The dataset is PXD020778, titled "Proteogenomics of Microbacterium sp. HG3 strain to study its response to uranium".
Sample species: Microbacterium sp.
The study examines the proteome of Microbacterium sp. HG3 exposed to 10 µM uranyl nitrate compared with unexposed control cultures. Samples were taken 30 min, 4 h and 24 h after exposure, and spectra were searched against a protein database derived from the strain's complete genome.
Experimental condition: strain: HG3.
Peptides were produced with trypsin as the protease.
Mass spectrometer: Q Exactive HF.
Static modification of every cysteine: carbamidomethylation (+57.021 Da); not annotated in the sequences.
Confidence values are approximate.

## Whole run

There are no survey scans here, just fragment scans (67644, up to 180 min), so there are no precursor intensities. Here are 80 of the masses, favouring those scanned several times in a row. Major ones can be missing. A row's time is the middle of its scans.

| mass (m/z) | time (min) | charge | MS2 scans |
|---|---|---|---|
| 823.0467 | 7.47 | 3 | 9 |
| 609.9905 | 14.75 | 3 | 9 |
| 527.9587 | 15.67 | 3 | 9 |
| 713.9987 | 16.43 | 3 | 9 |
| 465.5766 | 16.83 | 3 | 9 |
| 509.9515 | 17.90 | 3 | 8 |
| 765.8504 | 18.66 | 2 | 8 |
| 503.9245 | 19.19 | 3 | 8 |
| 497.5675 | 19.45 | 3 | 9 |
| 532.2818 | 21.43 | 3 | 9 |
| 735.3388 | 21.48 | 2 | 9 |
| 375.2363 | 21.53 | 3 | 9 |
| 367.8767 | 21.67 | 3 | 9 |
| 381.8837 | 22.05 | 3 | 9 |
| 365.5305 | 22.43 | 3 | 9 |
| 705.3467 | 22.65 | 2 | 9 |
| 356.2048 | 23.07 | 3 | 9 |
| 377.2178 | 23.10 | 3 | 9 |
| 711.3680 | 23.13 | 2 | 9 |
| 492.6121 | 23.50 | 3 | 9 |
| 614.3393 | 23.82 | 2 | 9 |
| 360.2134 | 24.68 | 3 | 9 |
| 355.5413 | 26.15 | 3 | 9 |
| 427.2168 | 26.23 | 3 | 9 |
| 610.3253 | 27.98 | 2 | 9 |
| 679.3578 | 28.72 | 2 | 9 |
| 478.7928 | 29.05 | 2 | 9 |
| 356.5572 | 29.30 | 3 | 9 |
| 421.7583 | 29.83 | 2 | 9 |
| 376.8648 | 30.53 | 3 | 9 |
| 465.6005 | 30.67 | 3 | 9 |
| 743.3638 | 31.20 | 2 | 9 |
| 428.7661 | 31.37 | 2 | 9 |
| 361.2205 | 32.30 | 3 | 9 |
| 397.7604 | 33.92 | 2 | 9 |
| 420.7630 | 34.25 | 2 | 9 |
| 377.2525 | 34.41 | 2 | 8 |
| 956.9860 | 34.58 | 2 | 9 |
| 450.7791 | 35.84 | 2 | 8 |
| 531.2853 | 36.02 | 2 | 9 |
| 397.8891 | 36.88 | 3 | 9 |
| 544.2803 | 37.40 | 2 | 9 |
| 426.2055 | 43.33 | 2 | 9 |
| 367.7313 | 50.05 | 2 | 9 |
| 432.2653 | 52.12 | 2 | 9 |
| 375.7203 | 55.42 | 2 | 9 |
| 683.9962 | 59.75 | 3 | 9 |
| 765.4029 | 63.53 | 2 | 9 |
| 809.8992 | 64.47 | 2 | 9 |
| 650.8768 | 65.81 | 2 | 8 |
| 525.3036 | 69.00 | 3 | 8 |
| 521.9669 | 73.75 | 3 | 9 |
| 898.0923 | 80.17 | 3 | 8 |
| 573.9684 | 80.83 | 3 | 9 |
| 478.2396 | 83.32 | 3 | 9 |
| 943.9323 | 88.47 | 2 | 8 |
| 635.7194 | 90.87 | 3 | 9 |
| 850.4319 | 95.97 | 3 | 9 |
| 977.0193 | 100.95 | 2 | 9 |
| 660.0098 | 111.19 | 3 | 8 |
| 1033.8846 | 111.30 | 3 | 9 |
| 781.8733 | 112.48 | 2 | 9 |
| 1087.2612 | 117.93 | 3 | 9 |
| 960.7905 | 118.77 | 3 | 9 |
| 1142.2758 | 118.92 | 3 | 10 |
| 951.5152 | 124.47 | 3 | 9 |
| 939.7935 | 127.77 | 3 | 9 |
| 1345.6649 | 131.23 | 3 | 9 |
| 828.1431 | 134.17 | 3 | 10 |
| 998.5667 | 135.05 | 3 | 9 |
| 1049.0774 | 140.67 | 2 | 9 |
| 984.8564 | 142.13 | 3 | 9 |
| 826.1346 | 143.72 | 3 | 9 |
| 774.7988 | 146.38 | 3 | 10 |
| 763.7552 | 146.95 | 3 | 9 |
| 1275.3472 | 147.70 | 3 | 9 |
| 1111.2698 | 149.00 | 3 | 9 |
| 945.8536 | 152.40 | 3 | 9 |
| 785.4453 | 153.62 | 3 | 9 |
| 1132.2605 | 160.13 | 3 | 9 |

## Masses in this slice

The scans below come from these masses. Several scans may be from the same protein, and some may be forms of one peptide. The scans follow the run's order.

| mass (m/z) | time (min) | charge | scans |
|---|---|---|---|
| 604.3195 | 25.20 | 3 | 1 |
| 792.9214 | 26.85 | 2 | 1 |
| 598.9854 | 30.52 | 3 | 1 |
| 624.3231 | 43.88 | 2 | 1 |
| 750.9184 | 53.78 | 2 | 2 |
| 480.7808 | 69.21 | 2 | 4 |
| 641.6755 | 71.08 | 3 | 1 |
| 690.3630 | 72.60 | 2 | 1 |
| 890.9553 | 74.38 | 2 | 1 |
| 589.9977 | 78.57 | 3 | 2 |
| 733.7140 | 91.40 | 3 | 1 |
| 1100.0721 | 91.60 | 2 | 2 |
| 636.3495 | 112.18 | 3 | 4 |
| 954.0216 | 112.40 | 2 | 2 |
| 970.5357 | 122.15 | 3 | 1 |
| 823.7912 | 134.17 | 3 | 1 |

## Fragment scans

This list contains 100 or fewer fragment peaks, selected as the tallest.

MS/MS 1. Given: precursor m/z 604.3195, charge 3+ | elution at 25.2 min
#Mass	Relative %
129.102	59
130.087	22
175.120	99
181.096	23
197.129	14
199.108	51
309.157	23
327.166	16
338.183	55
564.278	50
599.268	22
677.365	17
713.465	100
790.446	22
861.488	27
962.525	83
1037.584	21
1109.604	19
Marked peaks: 175.120 -> y1 | 338.183 -> y2 | 564.278 -> y4 | 677.365 -> y5 | 790.446 -> y6 | 861.488 -> y7 | 962.525 -> y8 | 599.268 -> b5
Leading candidate: RAM(ox)HSHITALLPEYR
Est. probability: 0.99

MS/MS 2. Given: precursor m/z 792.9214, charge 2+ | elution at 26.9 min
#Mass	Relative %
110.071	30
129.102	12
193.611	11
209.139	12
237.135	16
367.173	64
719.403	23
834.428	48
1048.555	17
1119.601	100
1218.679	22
Marked peaks: 719.403 -> y7 | 834.428 -> y8 | 1048.555 -> y10 | 1119.601 -> y11 | 1218.679 -> y12 | 367.173 -> b3 | 209.139 -> int. HV-CO | 237.135 -> int. HV | 110.071 -> H immonium
Leading candidate: TQHVATLN(deam)GTLATTR
Est. probability: 0.90

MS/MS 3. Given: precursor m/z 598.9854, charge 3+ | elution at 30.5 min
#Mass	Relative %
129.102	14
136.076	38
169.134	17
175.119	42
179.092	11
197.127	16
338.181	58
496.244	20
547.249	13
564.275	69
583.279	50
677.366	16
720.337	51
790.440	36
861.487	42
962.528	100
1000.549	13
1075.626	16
Against scan 1, the neutral mass is about 16.00 Da lighter. The peaks in common include that scan's y1, y2, y4, y5, y6, y7 and y8. Moved by the same mass: that scan's b5 to 583.279.
Marked peaks: 175.119 -> y1 | 338.181 -> y2 | 564.275 -> y4 | 677.366 -> y5 | 790.440 -> y6 | 861.487 -> y7 | 962.528 -> y8 | 1075.626 -> y9 | 496.244 -> b4 | 583.279 -> b5 | 720.337 -> b6 | 547.249 -> y4-NH3 | 136.076 -> Y immonium
Leading candidate: RAMHSHITALLPEYR
Est. probability: 0.99

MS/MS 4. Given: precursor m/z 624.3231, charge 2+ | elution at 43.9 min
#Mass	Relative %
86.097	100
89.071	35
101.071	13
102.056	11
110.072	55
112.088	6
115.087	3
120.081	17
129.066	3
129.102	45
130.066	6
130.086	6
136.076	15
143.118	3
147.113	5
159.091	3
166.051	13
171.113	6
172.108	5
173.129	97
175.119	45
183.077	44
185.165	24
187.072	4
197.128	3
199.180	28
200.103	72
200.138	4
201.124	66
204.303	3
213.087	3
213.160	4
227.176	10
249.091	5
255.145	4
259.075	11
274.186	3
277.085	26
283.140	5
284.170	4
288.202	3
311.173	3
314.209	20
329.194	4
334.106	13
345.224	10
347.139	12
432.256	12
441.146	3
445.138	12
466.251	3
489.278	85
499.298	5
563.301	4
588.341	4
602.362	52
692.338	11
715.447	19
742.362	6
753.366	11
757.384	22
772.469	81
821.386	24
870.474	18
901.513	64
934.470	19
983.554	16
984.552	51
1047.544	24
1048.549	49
Marked peaks: 175.119 -> y1 | 288.202 -> y2 | 345.224 -> y3 | 432.256 -> y4 | 489.278 -> y5 | 602.362 -> y6 | 715.447 -> y7 | 772.469 -> y8 | 901.513 -> y9 | 1048.549 -> y10 | 200.103 -> b2 | 347.139 -> b3 | 984.552 -> y10-CH4SO | 183.077 -> b2-NH3 | 283.140 -> b3-CH4SO | 172.108 -> a2 | 143.118 -> int. GL-CO | 171.113 -> int. GL | 187.072 -> int. EG | 199.180 -> int. LL-CO | 227.176 -> int. LL | 249.091 -> int. M(ox)E-CO | 259.075 -> int. M(ox)E-H2O | 277.085 -> int. M(ox)E | 334.106 -> int. M(ox)EG | 86.097 -> L/I immonium | 101.071 -> Q immonium | 102.056 -> E immonium | 112.088 -> R-NH3 immonium
Leading candidate: AQM(ox)EGLLGSGLR
Est. probability: 0.99

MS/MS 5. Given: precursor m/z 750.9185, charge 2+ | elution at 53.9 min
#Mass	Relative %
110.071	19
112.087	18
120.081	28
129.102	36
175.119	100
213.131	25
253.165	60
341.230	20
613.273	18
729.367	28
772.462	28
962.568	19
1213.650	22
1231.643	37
Marked peaks: 175.119 -> y1 | 772.462 -> y8 | 1231.643 -> y12 | 341.230 -> b3 | 729.367 -> b6 | 1213.650 -> b12 | 253.165 -> b2-NH3 | 112.087 -> R-NH3 immonium
Leading candidate: LRAQMEGLLGSGLR
Est. probability: 0.90

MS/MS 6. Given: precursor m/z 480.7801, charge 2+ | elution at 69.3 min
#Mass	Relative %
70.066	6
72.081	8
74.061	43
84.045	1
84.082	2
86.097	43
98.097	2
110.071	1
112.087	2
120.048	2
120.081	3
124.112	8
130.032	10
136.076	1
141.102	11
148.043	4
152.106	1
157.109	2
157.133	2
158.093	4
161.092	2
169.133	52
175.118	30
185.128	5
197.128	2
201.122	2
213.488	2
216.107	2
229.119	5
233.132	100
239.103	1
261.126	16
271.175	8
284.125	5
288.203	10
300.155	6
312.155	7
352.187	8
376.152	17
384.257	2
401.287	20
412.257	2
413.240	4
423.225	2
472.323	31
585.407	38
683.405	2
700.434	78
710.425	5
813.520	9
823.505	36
Marked peaks: 175.118 -> y1 | 288.203 -> y2 | 401.287 -> y3 | 472.323 -> y4 | 585.407 -> y5 | 700.434 -> y6 | 813.520 -> y7 | 261.126 -> b2 | 376.152 -> b3 | 157.109 -> y1-H2O | 158.093 -> y1-NH3 | 271.175 -> y2-NH3 | 384.257 -> y3-NH3 | 683.405 -> y6-NH3 | 197.128 -> b2-CH4SO | 312.155 -> b3-CH4SO | 120.048 -> a1 | 233.132 -> a2 | 157.133 -> int. LA-CO | 185.128 -> int. LA | 201.122 -> int. ID-CO | 229.119 -> int. ID | 300.155 -> int. DLA | 413.240 -> int. IDLA | 86.097 -> L/I immonium | 112.087 -> R-NH3 immonium
Leading candidate: M(ox)IDLALLR
Est. probability: 0.99

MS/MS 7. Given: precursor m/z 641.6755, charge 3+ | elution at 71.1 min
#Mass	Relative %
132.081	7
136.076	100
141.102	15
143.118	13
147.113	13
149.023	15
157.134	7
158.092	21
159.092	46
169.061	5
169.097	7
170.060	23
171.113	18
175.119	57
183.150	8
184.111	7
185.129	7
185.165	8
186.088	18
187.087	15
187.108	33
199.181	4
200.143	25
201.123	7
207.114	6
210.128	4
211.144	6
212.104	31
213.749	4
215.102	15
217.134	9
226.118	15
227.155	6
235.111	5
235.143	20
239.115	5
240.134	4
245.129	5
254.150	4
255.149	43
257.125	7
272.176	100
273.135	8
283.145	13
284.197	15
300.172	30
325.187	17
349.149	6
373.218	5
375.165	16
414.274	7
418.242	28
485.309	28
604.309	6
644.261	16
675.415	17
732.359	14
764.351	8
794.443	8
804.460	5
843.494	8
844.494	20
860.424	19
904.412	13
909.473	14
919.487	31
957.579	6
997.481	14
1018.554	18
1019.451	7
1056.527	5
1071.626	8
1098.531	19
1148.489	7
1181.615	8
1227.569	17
Marked peaks: 175.119 -> y1 | 418.242 -> y4 | 604.309 -> y6 | 732.359 -> y7 | 860.424 -> y8 | 997.481 -> y9 | 1098.531 -> y10 | 1227.569 -> y11 | 300.172 -> b2 | 158.092 -> y1-NH3 | 272.176 -> a2 | 284.197 -> int. IVA | 159.092 -> W immonium
Leading candidate: WIVALLETHQQADGSVR
Est. probability: 0.99

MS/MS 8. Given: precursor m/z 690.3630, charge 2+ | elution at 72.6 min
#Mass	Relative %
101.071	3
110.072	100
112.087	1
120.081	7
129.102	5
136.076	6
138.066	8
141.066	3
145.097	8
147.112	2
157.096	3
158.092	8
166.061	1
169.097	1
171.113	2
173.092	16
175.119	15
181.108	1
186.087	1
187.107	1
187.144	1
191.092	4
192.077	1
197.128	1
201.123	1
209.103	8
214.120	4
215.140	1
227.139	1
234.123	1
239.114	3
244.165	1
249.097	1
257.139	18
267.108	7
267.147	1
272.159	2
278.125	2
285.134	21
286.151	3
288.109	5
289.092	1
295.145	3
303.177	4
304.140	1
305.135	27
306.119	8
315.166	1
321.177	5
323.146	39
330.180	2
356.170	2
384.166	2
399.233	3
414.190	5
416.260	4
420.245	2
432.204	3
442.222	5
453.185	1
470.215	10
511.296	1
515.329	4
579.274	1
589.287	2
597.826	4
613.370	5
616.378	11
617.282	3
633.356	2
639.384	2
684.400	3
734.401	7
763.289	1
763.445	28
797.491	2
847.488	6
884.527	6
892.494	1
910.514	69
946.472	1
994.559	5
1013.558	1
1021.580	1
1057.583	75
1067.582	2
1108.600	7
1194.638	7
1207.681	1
Marked peaks: 175.119 -> y1 | 303.177 -> y3 | 416.260 -> y4 | 515.329 -> y5 | 616.378 -> y6 | 763.445 -> y7 | 910.514 -> y8 | 1057.583 -> y9 | 1194.638 -> y10 | 597.826 -> y10++ | 186.087 -> b2 | 323.146 -> b3 | 470.215 -> b4 | 617.282 -> b5 | 286.151 -> y3-NH3 | 399.233 -> y4-NH3 | 305.135 -> b3-H2O | 306.119 -> b3-NH3 | 453.185 -> b4-NH3 | 158.092 -> a2 | 442.222 -> a4 | 589.287 -> a5 | 171.113 -> int. LG | 181.108 -> int. AH-CO | 201.123 -> int. TV | 209.103 -> int. AH | 257.139 -> int. HF-CO | 267.147 -> int. FF-CO | 285.134 -> int. HF | 295.145 -> int. FF | 356.170 -> int. AHF | 432.204 -> int. HFF | 579.274 -> int. HFFF | 110.072 -> H immonium | 112.087 -> R-NH3 immonium | 120.081 -> F immonium
Leading candidate: NAHFFFTVLGAR
Est. probability: 0.99
Apparently also in the isolation window: TAVNFLTNVVSSK (2+, m/z 690.38): 147.112 -> y1 | 173.092 -> b2 | 272.159 -> b3 | 321.177 -> y3 | 420.245 -> y4 | 633.356 -> y6 | 734.401 -> y7 | 847.488 -> y8 | 994.559 -> y9 | 1108.600 -> y10

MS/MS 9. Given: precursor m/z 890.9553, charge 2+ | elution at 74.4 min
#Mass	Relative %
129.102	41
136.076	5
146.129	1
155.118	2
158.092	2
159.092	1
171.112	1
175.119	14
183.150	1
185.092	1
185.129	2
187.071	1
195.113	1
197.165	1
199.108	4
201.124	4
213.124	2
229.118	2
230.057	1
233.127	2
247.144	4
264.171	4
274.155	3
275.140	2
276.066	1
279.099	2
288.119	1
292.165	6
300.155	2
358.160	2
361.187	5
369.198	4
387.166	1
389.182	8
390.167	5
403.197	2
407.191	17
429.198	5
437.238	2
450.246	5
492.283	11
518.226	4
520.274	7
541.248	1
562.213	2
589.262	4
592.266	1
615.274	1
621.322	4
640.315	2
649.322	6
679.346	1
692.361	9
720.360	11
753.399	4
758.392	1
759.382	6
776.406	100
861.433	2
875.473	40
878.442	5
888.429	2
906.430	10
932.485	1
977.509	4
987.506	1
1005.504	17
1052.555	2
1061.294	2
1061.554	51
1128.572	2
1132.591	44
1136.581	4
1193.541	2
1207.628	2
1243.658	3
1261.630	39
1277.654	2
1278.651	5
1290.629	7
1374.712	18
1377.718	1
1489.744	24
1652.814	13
Marked peaks: 175.119 -> y1 | 450.246 -> y4 | 679.346 -> y6 | 776.406 -> y7 | 875.473 -> y8 | 1061.554 -> y9 | 1132.591 -> y10 | 1261.630 -> y11 | 1374.712 -> y12 | 1489.744 -> y13 | 1652.814 -> y14 | 292.165 -> b2 | 407.191 -> b3 | 520.274 -> b4 | 649.322 -> b5 | 720.360 -> b6 | 906.430 -> b7 | 1005.504 -> b8 | 158.092 -> y1-NH3 | 758.392 -> y7-H2O | 759.382 -> y7-NH3 | 274.155 -> b2-H2O | 275.140 -> b2-NH3 | 389.182 -> b3-H2O | 390.167 -> b3-NH3 | 888.429 -> b7-H2O | 987.506 -> b8-H2O | 264.171 -> a2 | 492.283 -> a4 | 621.322 -> a5 | 692.361 -> a6 | 878.442 -> a7 | 977.509 -> a8 | 171.112 -> int. PT-CO | 199.108 -> int. PT | 201.124 -> int. DI-CO | 229.118 -> int. DI | 279.099 -> int. YD | 358.160 -> int. DIE | 387.166 -> int. EAW | 429.198 -> int. DIEA | 136.076 -> Y immonium | 159.092 -> W immonium
Leading candidate: KYDIEAWVPTQGAFR
Est. probability: 0.99

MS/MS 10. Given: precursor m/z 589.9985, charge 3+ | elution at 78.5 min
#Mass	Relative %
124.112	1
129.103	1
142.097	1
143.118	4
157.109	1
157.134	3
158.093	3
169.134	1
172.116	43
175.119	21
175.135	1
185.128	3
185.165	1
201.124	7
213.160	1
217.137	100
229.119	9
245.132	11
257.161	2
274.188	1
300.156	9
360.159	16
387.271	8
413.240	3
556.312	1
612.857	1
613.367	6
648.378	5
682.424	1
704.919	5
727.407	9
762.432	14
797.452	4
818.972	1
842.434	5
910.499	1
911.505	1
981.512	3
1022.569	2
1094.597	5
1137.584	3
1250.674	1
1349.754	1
Marked peaks: 175.119 -> y1 | 274.188 -> y2 | 387.271 -> y3 | 613.367 -> y5 | 727.407 -> y6 | 842.434 -> y7 | 556.312 -> y9++ | 612.857 -> y10++ | 648.378 -> y11++ | 704.919 -> y12++ | 762.432 -> y13++ | 818.972 -> y14++ | 245.132 -> b2 | 360.159 -> b3 | 157.109 -> y1-H2O | 158.093 -> y1-NH3 | 257.161 -> y2-NH3 | 981.512 -> y8-NH3 | 1094.597 -> y9-NH3 | 217.137 -> a2 | 157.134 -> int. LA-CO | 185.128 -> int. LA | 185.165 -> int. IV-CO | 201.124 -> int. ID-CO | 213.160 -> int. IV | 229.119 -> int. ID | 300.156 -> int. DLA | 413.240 -> int. IDLA
Leading candidate: MIDLALLRDNPEIVR
Est. probability: 0.99

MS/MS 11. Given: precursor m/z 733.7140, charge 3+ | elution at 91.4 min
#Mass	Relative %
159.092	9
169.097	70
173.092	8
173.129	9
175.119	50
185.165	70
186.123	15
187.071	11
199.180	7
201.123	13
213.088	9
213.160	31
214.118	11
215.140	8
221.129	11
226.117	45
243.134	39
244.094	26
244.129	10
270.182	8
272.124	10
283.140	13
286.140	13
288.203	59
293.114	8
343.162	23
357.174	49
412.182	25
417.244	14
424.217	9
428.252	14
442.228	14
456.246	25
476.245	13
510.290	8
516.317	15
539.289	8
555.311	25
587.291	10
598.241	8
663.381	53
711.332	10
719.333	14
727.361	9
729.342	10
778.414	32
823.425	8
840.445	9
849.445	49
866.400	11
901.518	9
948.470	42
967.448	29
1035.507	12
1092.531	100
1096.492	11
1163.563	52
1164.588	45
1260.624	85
Marked peaks: 175.119 -> y1 | 288.203 -> y2 | 417.244 -> y3 | 516.317 -> y4 | 663.381 -> y5 | 778.414 -> y6 | 849.445 -> y7 | 1035.507 -> y9 | 1092.531 -> y10 | 1163.563 -> y11 | 1260.624 -> y12 | 243.134 -> b2 | 357.174 -> b3 | 456.246 -> b4 | 555.311 -> b5 | 840.445 -> b8 | 823.425 -> b8-NH3 | 215.140 -> a2 | 428.252 -> a4 | 169.097 -> int. PA | 186.123 -> int. NV-CO | 187.071 -> int. GE | 214.118 -> int. NV | 226.117 -> int. PAG | 244.094 -> int. EN | 272.124 -> int. DGV | 283.140 -> int. PAGG | 286.140 -> int. IDG | 343.162 -> int. ENV | 412.182 -> int. PAGGE | 442.228 -> int. ENVV
Leading candidate: IENVVIDGVPAGGEADFVELR
Est. probability: 0.99
Apparently also in the isolation window: VISLDDAVGAYETFDQGSANK (3+, m/z 734.02): 213.160 -> b2 | 476.245 -> y5 | 719.333 -> y7 | 866.400 -> y8 | 967.448 -> y9 | 1096.492 -> y10

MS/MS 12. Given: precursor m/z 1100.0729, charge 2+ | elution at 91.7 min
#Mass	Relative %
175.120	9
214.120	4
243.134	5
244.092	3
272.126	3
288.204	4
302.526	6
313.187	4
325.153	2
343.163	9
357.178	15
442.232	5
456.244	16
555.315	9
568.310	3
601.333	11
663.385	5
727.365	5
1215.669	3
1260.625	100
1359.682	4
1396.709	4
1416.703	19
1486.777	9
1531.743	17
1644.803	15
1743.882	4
The same neutral mass as scan 11, at another charge and at about the same time. Recurring here: scan 11's b2, b3, b4, b5, y1, y2, y5 and y12.
Marked peaks: 175.120 -> y1 | 288.204 -> y2 | 663.385 -> y5 | 1260.625 -> y12 | 1359.682 -> y13 | 1416.703 -> y14 | 1531.743 -> y15 | 1644.803 -> y16 | 1743.882 -> y17 | 243.134 -> b2 | 357.178 -> b3 | 456.244 -> b4 | 555.315 -> b5 | 214.120 -> int. NV | 244.092 -> int. EN | 272.126 -> int. DGV | 313.187 -> int. NVV | 325.153 -> int. ENV-H2O | 343.163 -> int. ENV | 442.232 -> int. ENVV
Leading candidate: IENVVIDGVPAGGEADFVELR
Est. probability: 0.99

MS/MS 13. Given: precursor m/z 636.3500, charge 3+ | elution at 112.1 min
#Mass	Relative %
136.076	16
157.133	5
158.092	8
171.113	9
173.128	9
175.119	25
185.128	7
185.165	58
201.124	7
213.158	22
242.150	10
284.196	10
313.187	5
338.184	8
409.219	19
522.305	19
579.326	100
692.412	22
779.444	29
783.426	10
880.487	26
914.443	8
Marked peaks: 175.119 -> y1 | 338.184 -> y2 | 409.219 -> y3 | 522.305 -> y4 | 579.326 -> y5 | 692.412 -> y6 | 779.444 -> y7 | 880.487 -> y8 | 213.158 -> b2 | 284.196 -> b3 | 783.426 -> b7 | 158.092 -> y1-NH3 | 185.165 -> a2 | 157.133 -> int. AL-CO | 171.113 -> int. VA | 173.128 -> int. SL-CO | 185.128 -> int. AL | 201.124 -> int. SL | 242.150 -> int. LQ | 313.187 -> int. ALQ | 136.076 -> Y immonium
Leading candidate: LVALQEEMLTSLGLAYR
Est. probability: 0.99

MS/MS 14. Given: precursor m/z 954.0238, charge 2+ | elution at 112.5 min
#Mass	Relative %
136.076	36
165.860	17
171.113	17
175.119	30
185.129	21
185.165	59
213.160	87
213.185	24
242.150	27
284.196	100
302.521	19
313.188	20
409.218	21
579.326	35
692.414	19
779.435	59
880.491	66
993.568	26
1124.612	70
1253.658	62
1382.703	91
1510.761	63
Same neutral mass as scan 13, at another charge and at about the same time. Recurring here: scan 13's b2, b3, y1, y3, y5, y6, y7 and y8.
Marked peaks: 175.119 -> y1 | 409.218 -> y3 | 579.326 -> y5 | 692.414 -> y6 | 779.435 -> y7 | 880.491 -> y8 | 993.568 -> y9 | 1124.612 -> y10 | 1253.658 -> y11 | 1382.703 -> y12 | 1510.761 -> y13 | 213.160 -> b2 | 284.196 -> b3 | 185.165 -> a2 | 171.113 -> int. VA | 185.129 -> int. AL | 242.150 -> int. LQ | 313.188 -> int. ALQ | 136.076 -> Y immonium
Leading candidate: LVALQEEMLTSLGLAYR
Est. probability: 0.99

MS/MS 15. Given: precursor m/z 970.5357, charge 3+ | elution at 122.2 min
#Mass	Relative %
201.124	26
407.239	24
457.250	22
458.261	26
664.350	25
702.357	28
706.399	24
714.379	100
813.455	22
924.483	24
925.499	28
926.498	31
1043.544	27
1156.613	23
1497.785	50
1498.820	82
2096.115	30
Marked peaks: 457.250 -> y4 | 813.455 -> y7 | 407.239 -> y7++ | 714.379 -> b6 | 1043.544 -> b9 | 1156.613 -> b10 | 925.499 -> b17-NH3++ | 201.124 -> int. TV
Leading candidate: TIRDLDTVELILDAQGLLDSIRGPQR picked at isotope +2
Est. probability: 0.55

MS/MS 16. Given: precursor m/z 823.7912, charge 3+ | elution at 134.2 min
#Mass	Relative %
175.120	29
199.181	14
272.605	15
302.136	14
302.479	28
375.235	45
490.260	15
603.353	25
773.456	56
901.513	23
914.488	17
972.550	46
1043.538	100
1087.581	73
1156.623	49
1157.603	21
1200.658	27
Marked peaks: 175.120 -> y1 | 375.235 -> y3 | 490.260 -> y4 | 603.353 -> y5 | 773.456 -> y7 | 901.513 -> y8 | 972.550 -> y9 | 1087.581 -> y10 | 1200.658 -> y11 | 914.488 -> b8 | 1043.538 -> b9 | 1156.623 -> b10
Leading candidate: TIRDLDTVELILDAQGLLDSIR
Est. probability: 0.99

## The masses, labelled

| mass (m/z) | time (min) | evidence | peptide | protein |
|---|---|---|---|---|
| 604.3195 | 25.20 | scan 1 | RAM(ox)HSHITALLPEYR | N-acetyltransferase domain-containing protein (A0A4Y4BBH0) |
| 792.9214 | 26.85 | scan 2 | TQHVATLN(deam)GTLATTR | serS |
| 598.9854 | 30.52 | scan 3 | RAMHSHITALLPEYR | N-acetyltransferase domain-containing protein (A0A4Y4BBH0) |
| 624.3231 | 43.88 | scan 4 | AQM(ox)EGLLGSGLR | N-acetyltransferase domain-containing protein (A0A4Y4BBH0) |
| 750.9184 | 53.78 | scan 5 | LRAQMEGLLGSGLR | N-acetyltransferase domain-containing protein (A0A4Y4BBH0) |
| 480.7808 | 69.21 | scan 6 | M(ox)IDLALLR | serS |
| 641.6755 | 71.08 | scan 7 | WIVALLETHQQADGSVR | serS |
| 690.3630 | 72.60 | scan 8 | NAHFFFTVLGAR | N-acetyltransferase domain-containing protein (A0A4Y4BBH0) |
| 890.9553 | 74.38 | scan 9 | KYDIEAWVPTQGAFR | serS |
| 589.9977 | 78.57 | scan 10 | MIDLALLRDNPEIVR | serS |
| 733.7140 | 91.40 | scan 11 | IENVVIDGVPAGGEADFVELR | serS |
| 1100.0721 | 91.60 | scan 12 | IENVVIDGVPAGGEADFVELR | serS |
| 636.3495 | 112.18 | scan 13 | LVALQEEMLTSLGLAYR | serS |
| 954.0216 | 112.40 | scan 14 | LVALQEEMLTSLGLAYR | serS |
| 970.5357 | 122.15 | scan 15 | TIRDLDTVELILDAQGLLDSIRGPQR picked at isotope +2 (uncertain) | N-acetyltransferase domain-containing protein (A0A4Y4BBH0), if the peptide is right |
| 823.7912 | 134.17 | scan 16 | TIRDLDTVELILDAQGLLDSIR | N-acetyltransferase domain-containing protein (A0A4Y4BBH0) |

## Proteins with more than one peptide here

- Scans 1, 3, 4, 5, 8 and 16: 5 peptides of N-acetyltransferase domain-containing protein (MLI01_30640, A0A4Y4BBH0, Microbacterium maritypicum). These scans cover residues 21-42, 90-104, 139-150 and 220-233 of its 247 residues. Scan 15 may belong here too.
- Scans 2, 6, 7, 9, 10, 11, 12, 13 and 14: 7 peptides of Serine--tRNA ligase (serS, A0A4Y4B7L3, Microbacterium maritypicum). These scans cover residues 1-15, 102-122, 299-315, 331-345 and 382-413 of its 438 residues.